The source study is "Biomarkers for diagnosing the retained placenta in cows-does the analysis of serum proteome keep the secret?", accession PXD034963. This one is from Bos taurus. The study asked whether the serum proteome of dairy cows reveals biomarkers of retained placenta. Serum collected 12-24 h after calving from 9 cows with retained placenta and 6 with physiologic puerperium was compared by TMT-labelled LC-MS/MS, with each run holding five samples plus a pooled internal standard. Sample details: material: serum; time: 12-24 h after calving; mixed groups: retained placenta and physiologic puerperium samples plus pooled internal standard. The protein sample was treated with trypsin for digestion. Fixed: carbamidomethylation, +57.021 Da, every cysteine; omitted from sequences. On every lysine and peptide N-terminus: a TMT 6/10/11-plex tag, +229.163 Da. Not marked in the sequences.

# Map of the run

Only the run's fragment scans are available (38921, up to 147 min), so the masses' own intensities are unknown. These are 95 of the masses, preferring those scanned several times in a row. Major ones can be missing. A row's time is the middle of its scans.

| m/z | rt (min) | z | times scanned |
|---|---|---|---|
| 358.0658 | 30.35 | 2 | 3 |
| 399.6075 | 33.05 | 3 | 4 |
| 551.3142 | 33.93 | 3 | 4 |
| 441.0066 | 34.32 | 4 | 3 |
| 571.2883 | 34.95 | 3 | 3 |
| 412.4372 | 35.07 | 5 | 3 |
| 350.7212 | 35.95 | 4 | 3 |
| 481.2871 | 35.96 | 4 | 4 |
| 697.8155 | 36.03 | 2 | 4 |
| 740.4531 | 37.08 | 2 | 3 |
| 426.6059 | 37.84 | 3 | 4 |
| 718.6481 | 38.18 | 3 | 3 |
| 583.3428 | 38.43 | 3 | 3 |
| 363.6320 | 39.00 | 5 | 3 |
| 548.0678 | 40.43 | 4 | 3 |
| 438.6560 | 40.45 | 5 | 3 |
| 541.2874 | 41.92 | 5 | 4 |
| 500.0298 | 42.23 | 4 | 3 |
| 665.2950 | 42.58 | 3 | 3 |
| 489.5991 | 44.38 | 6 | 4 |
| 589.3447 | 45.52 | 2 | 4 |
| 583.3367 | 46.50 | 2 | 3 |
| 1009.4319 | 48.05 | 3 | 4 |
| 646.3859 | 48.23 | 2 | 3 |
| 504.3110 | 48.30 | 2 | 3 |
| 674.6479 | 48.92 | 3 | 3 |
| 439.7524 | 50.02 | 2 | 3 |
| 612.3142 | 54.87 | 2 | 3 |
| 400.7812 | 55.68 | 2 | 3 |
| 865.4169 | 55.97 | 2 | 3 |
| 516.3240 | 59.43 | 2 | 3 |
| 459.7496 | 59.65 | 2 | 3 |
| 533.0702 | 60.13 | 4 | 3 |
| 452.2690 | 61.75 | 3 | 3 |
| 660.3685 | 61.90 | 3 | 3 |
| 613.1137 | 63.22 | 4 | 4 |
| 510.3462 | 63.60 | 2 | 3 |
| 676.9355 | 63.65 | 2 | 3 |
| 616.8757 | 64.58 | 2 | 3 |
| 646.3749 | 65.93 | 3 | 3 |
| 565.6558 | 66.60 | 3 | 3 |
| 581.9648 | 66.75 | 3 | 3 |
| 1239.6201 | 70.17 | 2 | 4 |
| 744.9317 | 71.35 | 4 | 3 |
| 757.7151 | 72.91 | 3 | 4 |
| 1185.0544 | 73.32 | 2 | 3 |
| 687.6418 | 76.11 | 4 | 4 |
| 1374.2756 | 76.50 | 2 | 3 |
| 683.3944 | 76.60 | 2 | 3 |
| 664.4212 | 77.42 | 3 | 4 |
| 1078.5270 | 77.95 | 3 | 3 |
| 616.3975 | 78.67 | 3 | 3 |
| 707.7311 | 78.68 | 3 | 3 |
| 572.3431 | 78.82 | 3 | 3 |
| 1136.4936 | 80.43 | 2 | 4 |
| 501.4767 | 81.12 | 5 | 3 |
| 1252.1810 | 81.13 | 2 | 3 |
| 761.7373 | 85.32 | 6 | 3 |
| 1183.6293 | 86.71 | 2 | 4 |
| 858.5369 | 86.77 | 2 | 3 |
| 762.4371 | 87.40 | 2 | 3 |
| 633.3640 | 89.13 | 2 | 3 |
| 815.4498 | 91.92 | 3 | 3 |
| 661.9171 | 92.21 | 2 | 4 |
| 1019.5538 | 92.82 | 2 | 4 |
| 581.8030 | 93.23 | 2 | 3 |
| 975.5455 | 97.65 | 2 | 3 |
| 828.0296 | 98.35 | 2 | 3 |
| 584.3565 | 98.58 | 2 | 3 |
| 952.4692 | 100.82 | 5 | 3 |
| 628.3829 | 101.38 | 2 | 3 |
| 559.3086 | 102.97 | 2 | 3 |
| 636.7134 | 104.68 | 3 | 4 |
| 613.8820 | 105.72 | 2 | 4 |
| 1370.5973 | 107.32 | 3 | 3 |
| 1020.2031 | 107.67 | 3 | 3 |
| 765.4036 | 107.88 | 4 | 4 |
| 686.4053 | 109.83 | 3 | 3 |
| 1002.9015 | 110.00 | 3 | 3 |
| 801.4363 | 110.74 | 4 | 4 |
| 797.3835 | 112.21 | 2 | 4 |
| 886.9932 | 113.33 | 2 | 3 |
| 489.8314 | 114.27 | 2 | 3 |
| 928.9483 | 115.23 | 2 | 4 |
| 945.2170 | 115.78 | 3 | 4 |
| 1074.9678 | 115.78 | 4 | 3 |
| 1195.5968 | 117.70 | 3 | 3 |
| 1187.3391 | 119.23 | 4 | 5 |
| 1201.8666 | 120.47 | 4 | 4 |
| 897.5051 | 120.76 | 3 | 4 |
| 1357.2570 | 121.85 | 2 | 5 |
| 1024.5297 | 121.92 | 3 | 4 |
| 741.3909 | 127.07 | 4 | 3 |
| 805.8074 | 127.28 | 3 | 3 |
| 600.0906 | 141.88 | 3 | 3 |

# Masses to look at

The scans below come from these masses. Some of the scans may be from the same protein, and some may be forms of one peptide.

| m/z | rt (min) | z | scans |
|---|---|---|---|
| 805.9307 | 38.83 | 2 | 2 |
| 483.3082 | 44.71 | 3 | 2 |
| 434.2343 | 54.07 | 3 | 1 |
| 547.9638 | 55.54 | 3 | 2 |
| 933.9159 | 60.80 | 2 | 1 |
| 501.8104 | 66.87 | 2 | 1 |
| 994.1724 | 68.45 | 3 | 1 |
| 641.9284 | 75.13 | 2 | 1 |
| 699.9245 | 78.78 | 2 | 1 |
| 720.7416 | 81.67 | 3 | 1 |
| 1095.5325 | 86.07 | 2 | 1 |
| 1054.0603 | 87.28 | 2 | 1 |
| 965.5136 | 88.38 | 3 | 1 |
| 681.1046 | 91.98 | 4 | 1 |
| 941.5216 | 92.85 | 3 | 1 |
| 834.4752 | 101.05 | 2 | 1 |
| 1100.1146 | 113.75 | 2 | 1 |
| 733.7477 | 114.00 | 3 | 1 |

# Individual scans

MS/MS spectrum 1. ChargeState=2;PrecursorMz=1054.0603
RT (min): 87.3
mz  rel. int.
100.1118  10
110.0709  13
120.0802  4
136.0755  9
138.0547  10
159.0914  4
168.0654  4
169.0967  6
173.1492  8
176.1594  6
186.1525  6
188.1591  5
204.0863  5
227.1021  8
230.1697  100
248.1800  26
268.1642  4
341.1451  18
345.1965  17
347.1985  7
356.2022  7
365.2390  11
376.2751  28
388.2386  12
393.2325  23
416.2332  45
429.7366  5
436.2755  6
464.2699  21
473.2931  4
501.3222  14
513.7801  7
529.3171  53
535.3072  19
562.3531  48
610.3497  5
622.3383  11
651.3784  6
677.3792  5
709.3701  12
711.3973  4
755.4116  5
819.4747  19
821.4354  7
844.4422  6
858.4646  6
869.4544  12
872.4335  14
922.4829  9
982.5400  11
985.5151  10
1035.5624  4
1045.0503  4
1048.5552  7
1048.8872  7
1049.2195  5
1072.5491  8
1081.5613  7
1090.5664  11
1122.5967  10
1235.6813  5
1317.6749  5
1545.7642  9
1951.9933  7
Explained peaks:
y1 +K: 376.2751
y2 +W: 562.3531
y3 +D: 677.3792
y5 +GS: 821.4354
y6 +T: 922.4829
y7 +L: 1035.5624
y8 +S: 1122.5967
y9 +L: 1235.6813
b1 +Y: 393.2325
b2 +A: 464.2699
b3 +A: 535.3072
b4 +S: 622.3383
b5 +S: 709.3701
b6 +Y: 872.4335
b7 +L: 985.5151
b8 +S: 1072.5491
b13: 1545.7642
a1: 365.2390
a2: 436.2755
a6: 844.4422
p-H2O++: 1045.0503
imm Y: 136.0755
imm W: 159.0914
cleaved tag: 230.1697
Likeliest peptide: YAASSYLSLTGSDWK (0.75)

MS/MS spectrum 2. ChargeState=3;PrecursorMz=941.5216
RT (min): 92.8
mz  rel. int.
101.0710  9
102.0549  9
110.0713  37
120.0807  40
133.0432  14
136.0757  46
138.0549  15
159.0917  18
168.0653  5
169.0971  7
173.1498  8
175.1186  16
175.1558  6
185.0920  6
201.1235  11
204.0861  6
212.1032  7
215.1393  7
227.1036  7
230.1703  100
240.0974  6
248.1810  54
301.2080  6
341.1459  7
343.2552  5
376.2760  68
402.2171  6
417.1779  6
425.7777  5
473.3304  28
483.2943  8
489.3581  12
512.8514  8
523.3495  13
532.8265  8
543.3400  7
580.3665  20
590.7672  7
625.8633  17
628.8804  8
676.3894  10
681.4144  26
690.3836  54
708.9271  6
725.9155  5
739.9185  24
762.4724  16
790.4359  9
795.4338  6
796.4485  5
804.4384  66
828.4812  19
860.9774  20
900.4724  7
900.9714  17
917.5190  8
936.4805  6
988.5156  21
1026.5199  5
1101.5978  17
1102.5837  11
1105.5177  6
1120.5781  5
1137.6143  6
Explained peaks:
y1 +K: 376.2760
y2 +F: 523.3495
y3 +G: 580.3665
y4 +T: 681.4144
y5 +F: 828.4812
y6 +C: 988.5156
y7 +L: 1101.5978
b4++: 483.2943
b5++ +V: 532.8265
b7++ +GE: 625.8633
b8++ +E: 690.3836
b9++ +V: 739.9185
b10++ +E: 804.4384
b11++ +I: 860.9774
b12++ +L: 917.5190
b10-H2O++: 795.4338
imm Q: 101.0710
imm E: 102.0549
imm F: 120.0807
imm C(cam): 133.0432
imm Y: 136.0757
cleaved tag: 230.1703
Likeliest peptide: KQYSVGEEVEILCFTGFK at M+1 (0.99)
Source protein: Complement component C6 (C6, Q29RU4)

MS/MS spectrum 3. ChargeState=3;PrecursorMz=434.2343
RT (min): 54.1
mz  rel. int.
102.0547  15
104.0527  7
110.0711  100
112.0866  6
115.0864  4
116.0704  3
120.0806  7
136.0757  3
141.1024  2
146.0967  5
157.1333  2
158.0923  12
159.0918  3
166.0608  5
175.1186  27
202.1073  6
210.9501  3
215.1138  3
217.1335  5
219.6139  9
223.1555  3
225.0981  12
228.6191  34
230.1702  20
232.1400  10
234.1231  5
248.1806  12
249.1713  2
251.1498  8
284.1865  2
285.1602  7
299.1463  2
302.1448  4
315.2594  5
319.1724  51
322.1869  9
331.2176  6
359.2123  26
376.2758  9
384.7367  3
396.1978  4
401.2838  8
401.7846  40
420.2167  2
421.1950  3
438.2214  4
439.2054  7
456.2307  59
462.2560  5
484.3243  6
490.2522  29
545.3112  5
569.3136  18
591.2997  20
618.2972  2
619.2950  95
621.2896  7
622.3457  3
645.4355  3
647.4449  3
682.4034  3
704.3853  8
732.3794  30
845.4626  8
Explained peaks:
y1 +R: 175.1186
y2 +G: 232.1400
y3 +S: 319.1724
y4 +H: 456.2307
y4++: 228.6191
y5 +L: 569.3136
y5++: 285.1602
y6 +I: 682.4034
b1 +E: 359.2123
b2 +M: 490.2522
b3 +E: 619.2950
b4 +I: 732.3794
b5 +L: 845.4626
y1-NH3: 158.0923
y2-NH3: 215.1138
y3-NH3: 302.1448
y4-H2O: 438.2214
y4-NH3: 439.2054
y4-H2O++: 219.6139
a1: 331.2176
a2: 462.2560
a3: 591.2997
a4: 704.3853
int. LH-CO: 223.1555
int. HS: 225.0981
int. LH: 251.1498
imm E: 102.0547
imm M: 104.0527
imm H: 110.0711
imm R-NH3: 112.0866
cleaved tag: 230.1702
Likeliest peptide: EMEILHSGR (0.99)
Source protein: Complement component C6 (C6, Q29RU4)

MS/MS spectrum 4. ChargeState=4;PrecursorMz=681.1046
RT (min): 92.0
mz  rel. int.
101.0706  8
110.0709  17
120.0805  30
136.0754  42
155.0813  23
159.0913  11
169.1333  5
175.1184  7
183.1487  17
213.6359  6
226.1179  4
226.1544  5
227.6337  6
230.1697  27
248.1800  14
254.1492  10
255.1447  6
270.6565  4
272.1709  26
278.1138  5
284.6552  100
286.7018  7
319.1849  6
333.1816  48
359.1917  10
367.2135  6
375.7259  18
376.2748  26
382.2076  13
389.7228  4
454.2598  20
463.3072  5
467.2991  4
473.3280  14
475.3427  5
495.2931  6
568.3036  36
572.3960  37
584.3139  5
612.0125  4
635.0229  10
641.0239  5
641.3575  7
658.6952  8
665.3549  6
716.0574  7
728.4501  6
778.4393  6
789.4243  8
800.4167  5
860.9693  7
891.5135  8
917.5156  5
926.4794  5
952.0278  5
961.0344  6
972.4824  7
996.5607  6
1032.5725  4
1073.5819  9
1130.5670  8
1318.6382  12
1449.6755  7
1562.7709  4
Explained peaks:
y1 +R: 175.1184
y2 +P: 272.1709
y7: 789.4243
y8 +H: 926.4794
y10 +GF: 1130.5670
y12 +GM: 1318.6382
y13 +M: 1449.6755
y14 +L: 1562.7709
y18++: 972.4824
b2 +SH: 454.2598
b2++: 227.6337
b3 +N: 568.3036
b3++: 284.6552
b4 +P: 665.3549
b4++: 333.1816
b5 +I: 778.4393
b5++: 389.7228
y2-NH3: 255.1447
int. PG: 155.0813
int. PGV: 254.1492
int. PGVQ: 382.2076
int. PGVQL: 495.2931
imm Q: 101.0706
imm H: 110.0709
imm F: 120.0805
cleaved tag: 230.1697
Likeliest peptide: SHNPIPGVQLMGMGFHFLAGEPR (0.99)
Source protein: Complement component C6 (C6, Q29RU4)

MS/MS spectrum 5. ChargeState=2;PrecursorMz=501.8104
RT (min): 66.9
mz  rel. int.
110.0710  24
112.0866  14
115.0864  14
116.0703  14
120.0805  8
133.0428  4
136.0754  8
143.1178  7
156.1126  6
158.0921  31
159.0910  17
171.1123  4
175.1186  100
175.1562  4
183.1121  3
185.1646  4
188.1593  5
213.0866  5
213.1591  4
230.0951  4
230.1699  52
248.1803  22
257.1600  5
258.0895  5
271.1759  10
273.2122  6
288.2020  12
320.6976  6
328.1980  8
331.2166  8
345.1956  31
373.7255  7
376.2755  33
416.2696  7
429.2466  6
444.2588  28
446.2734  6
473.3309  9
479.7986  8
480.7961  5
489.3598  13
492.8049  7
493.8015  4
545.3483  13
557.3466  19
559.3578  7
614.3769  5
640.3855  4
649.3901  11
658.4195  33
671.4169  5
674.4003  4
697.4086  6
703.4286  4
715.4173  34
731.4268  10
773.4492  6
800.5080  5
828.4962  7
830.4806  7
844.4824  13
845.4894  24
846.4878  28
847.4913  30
Explained peaks:
y1 +R: 175.1186
y2 +L: 288.2020
y4 +TG: 446.2734
y5 +L: 559.3578
y6 +V: 658.4195
b1 +D: 345.1956
b2 +V: 444.2588
b3 +L: 557.3466
b5 +TG: 715.4173
b6 +L: 828.4962
y1-NH3: 158.0921
y2-NH3: 271.1759
y3-NH3: 328.1980
y4-NH3: 429.2466
b4-H2O: 640.3855
b5-H2O: 697.4086
a2: 416.2696
a6: 800.5080
p-H2O++: 492.8049
int. GL-CO: 143.1178
int. GL: 171.1123
int. VL-CO: 185.1646
int. VL: 213.1591
imm R-NH3: 112.0866
cleaved tag: 230.1699
Likeliest peptide: DVLTGLR (0.95)
Source protein: Complement component C6 (C6, Q29RU4)

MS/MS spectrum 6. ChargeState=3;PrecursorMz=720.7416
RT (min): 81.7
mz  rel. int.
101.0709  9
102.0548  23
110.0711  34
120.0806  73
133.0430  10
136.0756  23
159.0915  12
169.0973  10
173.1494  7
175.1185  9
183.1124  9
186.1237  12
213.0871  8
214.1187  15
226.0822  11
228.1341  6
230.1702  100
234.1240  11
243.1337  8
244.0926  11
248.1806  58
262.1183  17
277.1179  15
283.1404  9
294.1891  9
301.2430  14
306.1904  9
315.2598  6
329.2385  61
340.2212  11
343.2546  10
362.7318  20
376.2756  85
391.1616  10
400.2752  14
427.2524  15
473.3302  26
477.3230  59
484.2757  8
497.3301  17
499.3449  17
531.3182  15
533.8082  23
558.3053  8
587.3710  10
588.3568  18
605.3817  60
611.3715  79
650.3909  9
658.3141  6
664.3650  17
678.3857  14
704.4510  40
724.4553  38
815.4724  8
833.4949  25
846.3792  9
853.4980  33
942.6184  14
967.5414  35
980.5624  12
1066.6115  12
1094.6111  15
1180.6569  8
Explained peaks:
y1 +K: 376.2756
y2 +T: 477.3230
y3 +Q: 605.3817
y4 +V: 704.4510
y5 +E: 833.4949
y6 +F: 980.5624
y7 +N: 1094.6111
b1 +V: 329.2385
b3 +PA: 497.3301
b4 +N: 611.3715
b5 +L: 724.4553
b6 +E: 853.4980
b7 +N: 967.5414
b8 +V: 1066.6115
b9 +N: 1180.6569
y3-H2O: 587.3710
y3-NH3: 588.3568
y3-H2O++: 294.1891
a1: 301.2430
int. PA: 169.0973
int. NV-CO: 186.1237
int. NV: 214.1187
int. EN-H2O: 226.0822
int. NL: 228.1341
int. NF-CO: 234.1240
int. LE: 243.1337
int. EN: 244.0926
int. NF: 262.1183
int. FE: 277.1179
int. PAN: 283.1404
int. NFE: 391.1616
imm Q: 101.0709
imm E: 102.0548
imm F: 120.0806
cleaved tag: 230.1702
Likeliest peptide: VPANLENVNFEVQTK (0.99)
Source protein: Complement component C6 (C6, Q29RU4)

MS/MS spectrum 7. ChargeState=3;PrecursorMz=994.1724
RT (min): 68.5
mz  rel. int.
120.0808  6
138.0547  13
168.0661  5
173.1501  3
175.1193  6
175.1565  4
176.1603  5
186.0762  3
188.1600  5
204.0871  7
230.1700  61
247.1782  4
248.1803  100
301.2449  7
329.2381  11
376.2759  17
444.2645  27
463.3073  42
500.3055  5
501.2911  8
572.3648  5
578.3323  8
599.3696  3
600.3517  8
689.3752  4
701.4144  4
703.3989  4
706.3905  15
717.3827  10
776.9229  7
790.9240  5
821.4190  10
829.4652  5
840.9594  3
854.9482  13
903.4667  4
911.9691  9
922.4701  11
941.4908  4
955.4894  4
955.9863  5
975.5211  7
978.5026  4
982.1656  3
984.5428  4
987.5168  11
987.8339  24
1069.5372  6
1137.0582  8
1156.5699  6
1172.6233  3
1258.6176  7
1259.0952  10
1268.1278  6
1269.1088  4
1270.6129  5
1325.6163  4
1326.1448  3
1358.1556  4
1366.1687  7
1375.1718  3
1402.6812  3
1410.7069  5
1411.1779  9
Explained peaks:
y1 +K: 376.2759
y15++: 1137.0582
b4: 706.3905
b5 +D: 821.4190
b9: 1258.6176
y17-H2O++: 1259.0952
p-NH3+++: 987.8339
imm F: 120.0808
cleaved tag: 230.1700
Likeliest peptide: LTFDDSVHNADYYM[+15.9949]QEAKK at M+2 (0.30); or LTFDDSVHNADYYM[+15.9949]Q[+0.9840]EAKK at M+1 (0.15)
Source protein: ALF transcription elongation factor 2 (AFF2, A0AAA9TJY0), if the peptide is right

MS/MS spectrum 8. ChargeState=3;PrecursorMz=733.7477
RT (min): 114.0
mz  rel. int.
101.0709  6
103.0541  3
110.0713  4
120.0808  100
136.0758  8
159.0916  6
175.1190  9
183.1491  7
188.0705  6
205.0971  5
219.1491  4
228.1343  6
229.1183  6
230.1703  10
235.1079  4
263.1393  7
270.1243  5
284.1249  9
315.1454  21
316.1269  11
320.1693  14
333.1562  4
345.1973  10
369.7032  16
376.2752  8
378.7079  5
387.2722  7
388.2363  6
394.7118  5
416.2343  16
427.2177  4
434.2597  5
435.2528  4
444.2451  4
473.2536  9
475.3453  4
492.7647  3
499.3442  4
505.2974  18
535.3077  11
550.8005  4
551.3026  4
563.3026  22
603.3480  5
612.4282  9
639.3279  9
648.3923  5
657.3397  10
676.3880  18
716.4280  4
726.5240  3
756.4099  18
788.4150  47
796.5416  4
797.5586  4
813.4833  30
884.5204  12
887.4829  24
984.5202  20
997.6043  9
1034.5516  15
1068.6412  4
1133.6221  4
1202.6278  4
Explained peaks:
y1 +R: 175.1190
y3 +LV: 387.2722
y5 +TD: 603.3480
y6 +I: 716.4280
y7 +P: 813.4833
y8 +A: 884.5204
y9 +L: 997.6043
y10 +A: 1068.6412
b2 +EN: 473.2536
b4 +PS: 657.3397
b5 +V: 756.4099
b7 +ID: 984.5202
b9 +FA: 1202.6278
b4-H2O: 639.3279
int. PITD: 427.2177
imm F: 120.0808
cleaved tag: 230.1703
Likeliest peptide: ENPSVIDFALAPITDLVR (0.99)
Source protein: Complement component C6 (C6, Q29RU4)

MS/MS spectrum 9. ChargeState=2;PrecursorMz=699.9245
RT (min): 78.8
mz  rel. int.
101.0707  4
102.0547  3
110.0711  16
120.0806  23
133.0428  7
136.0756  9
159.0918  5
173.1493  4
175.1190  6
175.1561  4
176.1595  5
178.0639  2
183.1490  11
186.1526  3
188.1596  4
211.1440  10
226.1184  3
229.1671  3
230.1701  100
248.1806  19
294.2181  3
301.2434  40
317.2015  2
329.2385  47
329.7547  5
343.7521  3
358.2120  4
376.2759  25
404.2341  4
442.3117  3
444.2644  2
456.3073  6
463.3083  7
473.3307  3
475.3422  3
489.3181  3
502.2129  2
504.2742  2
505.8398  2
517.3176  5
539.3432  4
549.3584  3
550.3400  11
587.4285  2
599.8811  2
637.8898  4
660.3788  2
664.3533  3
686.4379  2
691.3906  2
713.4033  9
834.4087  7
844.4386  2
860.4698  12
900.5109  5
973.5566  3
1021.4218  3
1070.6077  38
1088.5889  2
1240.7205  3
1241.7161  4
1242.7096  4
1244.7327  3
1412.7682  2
Explained peaks:
y1 +K: 376.2759
y2 +S: 463.3083
y3 +S: 550.3400
y4 +Y: 713.4033
y5 +F: 860.4698
y6 +I: 973.5566
y7 +P: 1070.6077
b1 +V: 329.2385
b4 +PIF: 686.4379
a1: 301.2434
int. PI-CO: 183.1490
int. PI: 211.1440
int. PIF: 358.2120
imm F: 120.0806
imm Y: 136.0756
cleaved tag: 230.1701
Likeliest peptide: VPIFYSSK (0.99)
Source protein: Complement component C6 (C6, Q29RU4)

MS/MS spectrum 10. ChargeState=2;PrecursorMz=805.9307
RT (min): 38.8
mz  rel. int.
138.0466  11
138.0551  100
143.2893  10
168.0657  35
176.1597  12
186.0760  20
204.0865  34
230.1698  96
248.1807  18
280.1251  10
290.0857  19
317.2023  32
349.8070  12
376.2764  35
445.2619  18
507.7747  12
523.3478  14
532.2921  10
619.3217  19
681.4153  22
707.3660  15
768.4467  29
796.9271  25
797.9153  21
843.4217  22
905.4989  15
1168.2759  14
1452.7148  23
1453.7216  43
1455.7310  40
Explained peaks:
y1 +K: 376.2764
y2 +F: 523.3478
y4 +SA: 681.4153
y5 +S: 768.4467
y6 +H: 905.4989
b1 +S: 317.2023
b2 +Q: 445.2619
b3 +S: 532.2921
b4 +S: 619.3217
b6 +SH: 843.4217
p-H2O++: 796.9271
cleaved tag: 230.1698
Likeliest peptide: SQSSSHSSAFK (0.99)
Source protein: Complement component C6 (C6, Q29RU4)

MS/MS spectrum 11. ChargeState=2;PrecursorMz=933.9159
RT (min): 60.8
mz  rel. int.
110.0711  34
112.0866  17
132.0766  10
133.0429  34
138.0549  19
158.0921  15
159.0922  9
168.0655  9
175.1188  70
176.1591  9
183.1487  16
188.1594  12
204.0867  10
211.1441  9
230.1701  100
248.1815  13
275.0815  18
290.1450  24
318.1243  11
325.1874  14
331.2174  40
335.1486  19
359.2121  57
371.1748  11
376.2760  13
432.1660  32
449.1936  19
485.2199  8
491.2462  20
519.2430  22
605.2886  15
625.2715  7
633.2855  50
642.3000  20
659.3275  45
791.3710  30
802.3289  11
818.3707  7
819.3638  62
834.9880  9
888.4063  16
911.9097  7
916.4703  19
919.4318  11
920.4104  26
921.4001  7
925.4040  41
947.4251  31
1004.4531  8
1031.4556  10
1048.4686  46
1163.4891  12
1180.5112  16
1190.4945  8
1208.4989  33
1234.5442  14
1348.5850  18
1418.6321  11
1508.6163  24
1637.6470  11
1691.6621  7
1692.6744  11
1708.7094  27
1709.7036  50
Explained peaks:
y1 +R: 175.1188
y2 +C: 335.1486
y3 +N: 449.1936
y5 +PI: 659.3275
y7 +TC: 920.4104
y9 +WQ: 1234.5442
y10 +N: 1348.5850
y11 +C: 1508.6163
b1 +E: 359.2121
b2 +C: 519.2430
b3 +N: 633.2855
b4 +W: 819.3638
b5 +Q: 947.4251
b6 +T: 1048.4686
b7 +C: 1208.4989
b9 +PI: 1418.6321
y1-NH3: 158.0921
y2-NH3: 318.1243
y3-NH3: 432.1660
y5-NH3: 642.3000
b7-H2O: 1190.4945
a1: 331.2174
a2: 491.2462
a3: 605.2886
a4: 791.3710
a5: 919.4318
a7: 1180.5112
p-NH3++: 925.4040
int. PI-CO: 183.1487
int. PI: 211.1441
int. CN: 275.0815
int. PIN: 325.1874
int. CPI: 371.1748
int. CPIN: 485.2199
imm R-NH3: 112.0866
imm C(cam): 133.0429
imm W: 159.0922
cleaved tag: 230.1701
Likeliest peptide: ECNWQTCPINCR (0.99)
Source protein: Complement component C6 (C6, Q29RU4)

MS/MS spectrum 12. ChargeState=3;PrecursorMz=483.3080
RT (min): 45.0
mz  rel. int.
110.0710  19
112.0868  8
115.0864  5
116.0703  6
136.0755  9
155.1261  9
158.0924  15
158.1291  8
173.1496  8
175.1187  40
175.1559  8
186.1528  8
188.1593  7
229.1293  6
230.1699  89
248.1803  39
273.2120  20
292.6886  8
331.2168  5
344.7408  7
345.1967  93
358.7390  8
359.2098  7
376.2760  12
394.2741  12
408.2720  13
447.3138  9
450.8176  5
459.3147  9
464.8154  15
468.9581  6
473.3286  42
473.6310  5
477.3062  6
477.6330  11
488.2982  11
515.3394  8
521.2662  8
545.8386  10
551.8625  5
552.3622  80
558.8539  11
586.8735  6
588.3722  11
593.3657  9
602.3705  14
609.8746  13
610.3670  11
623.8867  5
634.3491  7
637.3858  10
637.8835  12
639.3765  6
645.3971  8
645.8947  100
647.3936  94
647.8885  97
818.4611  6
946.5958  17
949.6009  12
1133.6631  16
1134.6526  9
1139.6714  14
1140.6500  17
Explained peaks:
y1 +K: 376.2760
y2 +P: 473.3286
y4++ +SK: 459.3147
b1 +E: 359.2098
b5++: 488.2982
a1: 331.2168
p-H2O+++: 477.3062
p-NH3+++: 477.6330
cleaved tag: 230.1699
Likeliest peptide: ETASKPK (0.90)
Source protein: ALF transcription elongation factor 2 (AFF2, A0AAA9TJY0)

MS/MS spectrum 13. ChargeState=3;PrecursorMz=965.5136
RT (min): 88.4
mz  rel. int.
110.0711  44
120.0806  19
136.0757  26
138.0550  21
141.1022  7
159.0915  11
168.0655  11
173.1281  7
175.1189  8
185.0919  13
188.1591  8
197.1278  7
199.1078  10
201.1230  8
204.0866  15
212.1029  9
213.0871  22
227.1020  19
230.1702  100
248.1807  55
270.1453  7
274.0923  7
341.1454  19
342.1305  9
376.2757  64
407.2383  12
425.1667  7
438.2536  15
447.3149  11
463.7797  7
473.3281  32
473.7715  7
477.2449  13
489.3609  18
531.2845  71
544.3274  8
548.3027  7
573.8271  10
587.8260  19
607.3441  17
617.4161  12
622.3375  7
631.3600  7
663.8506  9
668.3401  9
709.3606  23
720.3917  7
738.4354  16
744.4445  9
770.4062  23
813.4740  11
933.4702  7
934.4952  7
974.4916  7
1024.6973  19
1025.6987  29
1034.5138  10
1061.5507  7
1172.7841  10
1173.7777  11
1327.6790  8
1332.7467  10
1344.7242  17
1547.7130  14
Explained peaks:
y1 +K: 376.2757
y5++: 438.2536
y6++ +A: 473.7715
y8++ +VE: 587.8260
b14++: 974.4916
imm H: 110.0711
imm F: 120.0806
cleaved tag: 230.1702
Likeliest peptide: AFEGRLQEHEHRVEALQEEK at M+1 (0.30); or SNLSLASLTFQRQASLEQANSFPR (0.05)
Source protein: Myosin phosphatase Rho interacting protein (MPRIP, A0A3Q1NK54), if the peptide is right

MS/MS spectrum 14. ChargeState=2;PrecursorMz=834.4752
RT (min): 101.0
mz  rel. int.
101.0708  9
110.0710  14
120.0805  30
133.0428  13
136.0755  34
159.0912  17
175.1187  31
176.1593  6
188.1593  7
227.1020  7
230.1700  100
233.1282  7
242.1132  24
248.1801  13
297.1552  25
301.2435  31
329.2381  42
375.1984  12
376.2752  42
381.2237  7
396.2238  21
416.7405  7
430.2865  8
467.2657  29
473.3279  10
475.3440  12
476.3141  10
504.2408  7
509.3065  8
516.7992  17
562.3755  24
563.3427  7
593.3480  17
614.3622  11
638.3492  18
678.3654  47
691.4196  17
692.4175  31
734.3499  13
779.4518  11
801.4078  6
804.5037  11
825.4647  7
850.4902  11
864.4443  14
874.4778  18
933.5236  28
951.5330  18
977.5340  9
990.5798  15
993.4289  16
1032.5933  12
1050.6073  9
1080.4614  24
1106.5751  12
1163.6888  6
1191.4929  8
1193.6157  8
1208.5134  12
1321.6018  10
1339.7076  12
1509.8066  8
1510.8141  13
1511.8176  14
Explained peaks:
y1 +K: 376.2752
y2 +V: 475.3440
y3 +S: 562.3755
y4 +E: 691.4196
y5 +L: 804.5037
y6 +W: 990.5798
y9 +FSD: 1339.7076
b1 +V: 329.2381
b3 +FS: 563.3427
b4 +D: 678.3654
b5 +W: 864.4443
b6 +L: 977.5340
b7 +E: 1106.5751
a1: 301.2435
p-H2O++: 825.4647
imm F: 120.0805
imm W: 159.0912
cleaved tag: 230.1700
Likeliest peptide: VFSDWLESVK (0.99)
Source protein: Complement component C6 (C6, Q29RU4)

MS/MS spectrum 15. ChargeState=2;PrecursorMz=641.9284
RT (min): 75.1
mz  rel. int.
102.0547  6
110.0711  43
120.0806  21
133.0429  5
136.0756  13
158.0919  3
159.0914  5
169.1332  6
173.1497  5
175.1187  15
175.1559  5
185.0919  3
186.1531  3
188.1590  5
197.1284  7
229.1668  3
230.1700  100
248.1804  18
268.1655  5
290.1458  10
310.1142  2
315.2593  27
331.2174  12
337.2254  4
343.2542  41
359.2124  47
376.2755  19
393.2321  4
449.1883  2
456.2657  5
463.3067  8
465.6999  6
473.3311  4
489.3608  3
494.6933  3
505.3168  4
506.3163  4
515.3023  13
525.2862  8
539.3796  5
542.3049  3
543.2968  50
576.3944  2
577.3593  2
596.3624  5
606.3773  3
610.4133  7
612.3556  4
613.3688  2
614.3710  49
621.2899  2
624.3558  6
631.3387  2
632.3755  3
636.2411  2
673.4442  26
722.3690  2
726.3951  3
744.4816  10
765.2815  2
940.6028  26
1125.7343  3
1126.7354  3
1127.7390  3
Explained peaks:
y1 +K: 376.2755
y2 +S: 463.3067
y3 +L: 576.3944
y4 +P: 673.4442
y4++: 337.2254
y5 +A: 744.4816
y7 +PV: 940.6028
b1 +L: 343.2542
b3 +PV: 539.3796
b4 +A: 610.4133
a1: 315.2593
int. PVA: 268.1655
cleaved tag: 230.1700
Likeliest peptide: LPVAPLSK (0.99)
Source protein: Complement C1s subcomponent (C1S, Q0VCX1)

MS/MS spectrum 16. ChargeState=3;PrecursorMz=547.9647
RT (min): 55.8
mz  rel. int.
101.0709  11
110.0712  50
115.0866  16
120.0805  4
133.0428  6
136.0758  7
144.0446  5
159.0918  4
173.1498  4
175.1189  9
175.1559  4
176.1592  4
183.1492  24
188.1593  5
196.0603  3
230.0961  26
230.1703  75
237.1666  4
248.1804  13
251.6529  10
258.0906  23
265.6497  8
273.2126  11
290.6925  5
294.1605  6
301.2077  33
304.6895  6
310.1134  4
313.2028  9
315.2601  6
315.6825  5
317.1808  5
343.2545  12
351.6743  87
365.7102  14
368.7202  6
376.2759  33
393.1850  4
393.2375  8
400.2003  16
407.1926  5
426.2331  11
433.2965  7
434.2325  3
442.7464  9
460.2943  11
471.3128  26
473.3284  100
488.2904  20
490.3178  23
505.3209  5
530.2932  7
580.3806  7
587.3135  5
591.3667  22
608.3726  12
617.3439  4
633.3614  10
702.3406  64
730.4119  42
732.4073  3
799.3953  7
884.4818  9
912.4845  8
Explained peaks:
y1 +K: 376.2759
y2 +P: 473.3284
y2++: 237.1666
y3 +C: 633.3614
y3++: 317.1808
y4 +P: 730.4119
y4++: 365.7102
b1 +Y: 393.2375
b2 +H: 530.2932
b2++: 265.6497
b3 +G: 587.3135
b3++: 294.1605
b4 +D: 702.3406
b4++: 351.6743
b5 +P: 799.3953
b5++: 400.2003
b6 +I: 912.4845
a6: 884.4818
int. PC-CO: 230.0961
int. PC: 258.0906
int. HGD: 310.1134
imm H: 110.0712
imm C(cam): 133.0428
imm Y: 136.0758
cleaved tag: 230.1703
Likeliest peptide: YHGDPIPCPK (0.99)
Source protein: Complement C1s subcomponent (C1S, Q0VCX1)

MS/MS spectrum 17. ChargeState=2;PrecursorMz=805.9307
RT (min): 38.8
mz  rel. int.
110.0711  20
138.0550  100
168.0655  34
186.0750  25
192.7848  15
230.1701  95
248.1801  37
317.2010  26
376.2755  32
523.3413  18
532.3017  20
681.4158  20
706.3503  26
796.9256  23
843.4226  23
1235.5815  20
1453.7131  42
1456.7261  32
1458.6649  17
The same precursor as scan 10 and at about the same time. The peaks in common include scan 10's b1, b3, b6, y1, y2 and y4.
Explained peaks:
y1 +K: 376.2755
y2 +F: 523.3413
y4 +SA: 681.4158
b1 +S: 317.2010
b3 +QS: 532.3017
b5 +SS: 706.3503
b6 +H: 843.4226
b10: 1235.5815
p-H2O++: 796.9256
imm H: 110.0711
cleaved tag: 230.1701
Likeliest peptide: SQSSSHSSAFK (0.99)
Source protein: Complement component C6 (C6, Q29RU4)

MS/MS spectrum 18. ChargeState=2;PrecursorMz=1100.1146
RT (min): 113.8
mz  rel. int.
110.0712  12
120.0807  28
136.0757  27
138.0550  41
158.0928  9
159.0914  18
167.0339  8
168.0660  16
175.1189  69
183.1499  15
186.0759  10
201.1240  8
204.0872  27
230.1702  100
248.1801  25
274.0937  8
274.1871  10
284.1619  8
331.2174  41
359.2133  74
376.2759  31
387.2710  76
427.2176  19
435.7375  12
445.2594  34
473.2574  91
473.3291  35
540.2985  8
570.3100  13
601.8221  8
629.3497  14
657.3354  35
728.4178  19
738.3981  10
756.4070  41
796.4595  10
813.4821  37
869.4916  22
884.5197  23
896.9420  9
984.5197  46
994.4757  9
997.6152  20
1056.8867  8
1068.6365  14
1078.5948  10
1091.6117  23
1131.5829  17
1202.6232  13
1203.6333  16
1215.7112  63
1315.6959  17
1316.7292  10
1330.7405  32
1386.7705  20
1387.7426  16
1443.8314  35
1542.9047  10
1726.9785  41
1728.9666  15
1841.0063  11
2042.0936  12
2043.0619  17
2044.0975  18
The same neutral mass as scan 8, at another charge and at about the same time. The peaks in common include scan 8's b7, b9, y1, y3, y7, y8, y9 and y10.
Explained peaks:
y1 +R: 175.1189
y2 +V: 274.1871
y3 +L: 387.2710
y7: 813.4821
y8 +A: 884.5197
y9 +L: 997.6152
y10 +A: 1068.6365
y11 +F: 1215.7112
y12 +D: 1330.7405
y13 +I: 1443.8314
y14 +V: 1542.9047
y16 +PS: 1726.9785
y17 +N: 1841.0063
b1 +E: 359.2133
b2 +N: 473.2574
b3 +P: 570.3100
b4 +S: 657.3354
b5 +V: 756.4070
b6 +I: 869.4916
b7 +D: 984.5197
b8 +F: 1131.5829
b9 +A: 1202.6232
b10 +L: 1315.6959
b11 +A: 1386.7705
y1-NH3: 158.0928
y7-NH3: 796.4595
b5-H2O: 738.3981
a1: 331.2174
a2: 445.2594
a4: 629.3497
a5: 728.4178
p-NH3++: 1091.6117
int. PSV: 284.1619
int. PITD: 427.2176
int. PITDL: 540.2985
imm F: 120.0807
cleaved tag: 230.1702
b9 iso1: 1203.6333
Likeliest peptide: ENPSVIDFALAPITDLVR (0.99)
Source protein: Complement component C6 (C6, Q29RU4)

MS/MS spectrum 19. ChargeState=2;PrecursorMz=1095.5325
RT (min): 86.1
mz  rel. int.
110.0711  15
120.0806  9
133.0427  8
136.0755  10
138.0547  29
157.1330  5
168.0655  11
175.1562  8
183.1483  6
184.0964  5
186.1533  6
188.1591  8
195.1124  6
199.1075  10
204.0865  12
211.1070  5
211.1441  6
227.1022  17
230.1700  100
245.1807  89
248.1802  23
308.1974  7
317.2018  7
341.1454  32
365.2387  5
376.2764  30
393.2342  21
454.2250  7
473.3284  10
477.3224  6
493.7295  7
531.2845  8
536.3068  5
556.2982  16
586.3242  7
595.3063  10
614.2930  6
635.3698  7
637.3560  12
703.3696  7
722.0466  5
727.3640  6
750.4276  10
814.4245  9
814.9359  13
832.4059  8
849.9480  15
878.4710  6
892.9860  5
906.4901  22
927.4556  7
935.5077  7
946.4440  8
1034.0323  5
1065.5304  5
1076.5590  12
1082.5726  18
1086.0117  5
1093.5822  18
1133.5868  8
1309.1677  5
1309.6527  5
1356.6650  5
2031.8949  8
Explained peaks:
y1 +K: 376.2764
y2 +T: 477.3224
y3 +C: 637.3560
y4 +L: 750.4276
y6 +GQ: 935.5077
y9 +NFC: 1356.6650
b1 +Y: 393.2342
b2 +Y: 556.2982
b3 +F: 703.3696
b4 +E: 832.4059
b5 +N: 946.4440
a1: 365.2387
p-NH3++: 1086.0117
imm F: 120.0806
imm C(cam): 133.0427
imm Y: 136.0755
cleaved tag: 230.1700
Likeliest peptide: YYFENFCGQLCTK at M+2 (0.98)
Source protein: Complement component C6 (C6, Q29RU4)

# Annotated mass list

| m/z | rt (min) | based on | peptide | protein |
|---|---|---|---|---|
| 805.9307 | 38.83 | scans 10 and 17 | SQSSSHSSAFK | C6 |
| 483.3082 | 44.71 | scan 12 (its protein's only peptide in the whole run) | ETASKPK | AFF2 (rests on one peptide) |
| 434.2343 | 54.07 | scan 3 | EMEILHSGR | C6 |
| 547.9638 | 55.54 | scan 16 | YHGDPIPCPK | C1S |
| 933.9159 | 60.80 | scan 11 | ECNWQTCPINCR | C6 |
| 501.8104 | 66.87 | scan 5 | DVLTGLR | C6 |
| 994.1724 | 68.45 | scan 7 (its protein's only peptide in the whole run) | LTFDDSVHNADYYM[+15.9949]QEAKK at M+2 (only a guess) | AFF2, if the peptide is right (rests on one peptide) |
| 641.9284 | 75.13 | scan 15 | LPVAPLSK | C1S |
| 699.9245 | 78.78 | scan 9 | VPIFYSSK | C6 |
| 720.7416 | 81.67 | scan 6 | VPANLENVNFEVQTK | C6 |
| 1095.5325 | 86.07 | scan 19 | YYFENFCGQLCTK at M+2 | C6 |
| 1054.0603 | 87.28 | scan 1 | YAASSYLSLTGSDWK (uncertain) | - |
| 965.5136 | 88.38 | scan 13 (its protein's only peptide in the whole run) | AFEGRLQEHEHRVEALQEEK at M+1 (only a guess) | MPRIP, if the peptide is right (rests on one peptide) |
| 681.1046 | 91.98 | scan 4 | SHNPIPGVQLMGMGFHFLAGEPR | C6 |
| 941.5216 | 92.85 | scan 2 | KQYSVGEEVEILCFTGFK at M+1 | C6 |
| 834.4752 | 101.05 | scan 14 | VFSDWLESVK | C6 |
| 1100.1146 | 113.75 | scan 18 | ENPSVIDFALAPITDLVR | C6 |
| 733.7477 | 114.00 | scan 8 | ENPSVIDFALAPITDLVR | C6 |

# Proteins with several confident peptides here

- Scans 2, 3, 4, 5, 6, 8, 9, 10, 11, 14, 17, 18 and 19: 11 peptides of Complement component C6 (C6, Q29RU4). These scans cover residues 55-67, 72-83, 183-205, 232-246, 281-288, 290-300, 468-495, 660-677, 764-770 and 923-931 of its 932 residues.
- Scans 15 and 16: 2 peptides of Complement C1s subcomponent (C1S, Q0VCX1). These scans cover residues 287-296 and 587-594 of its 689 residues.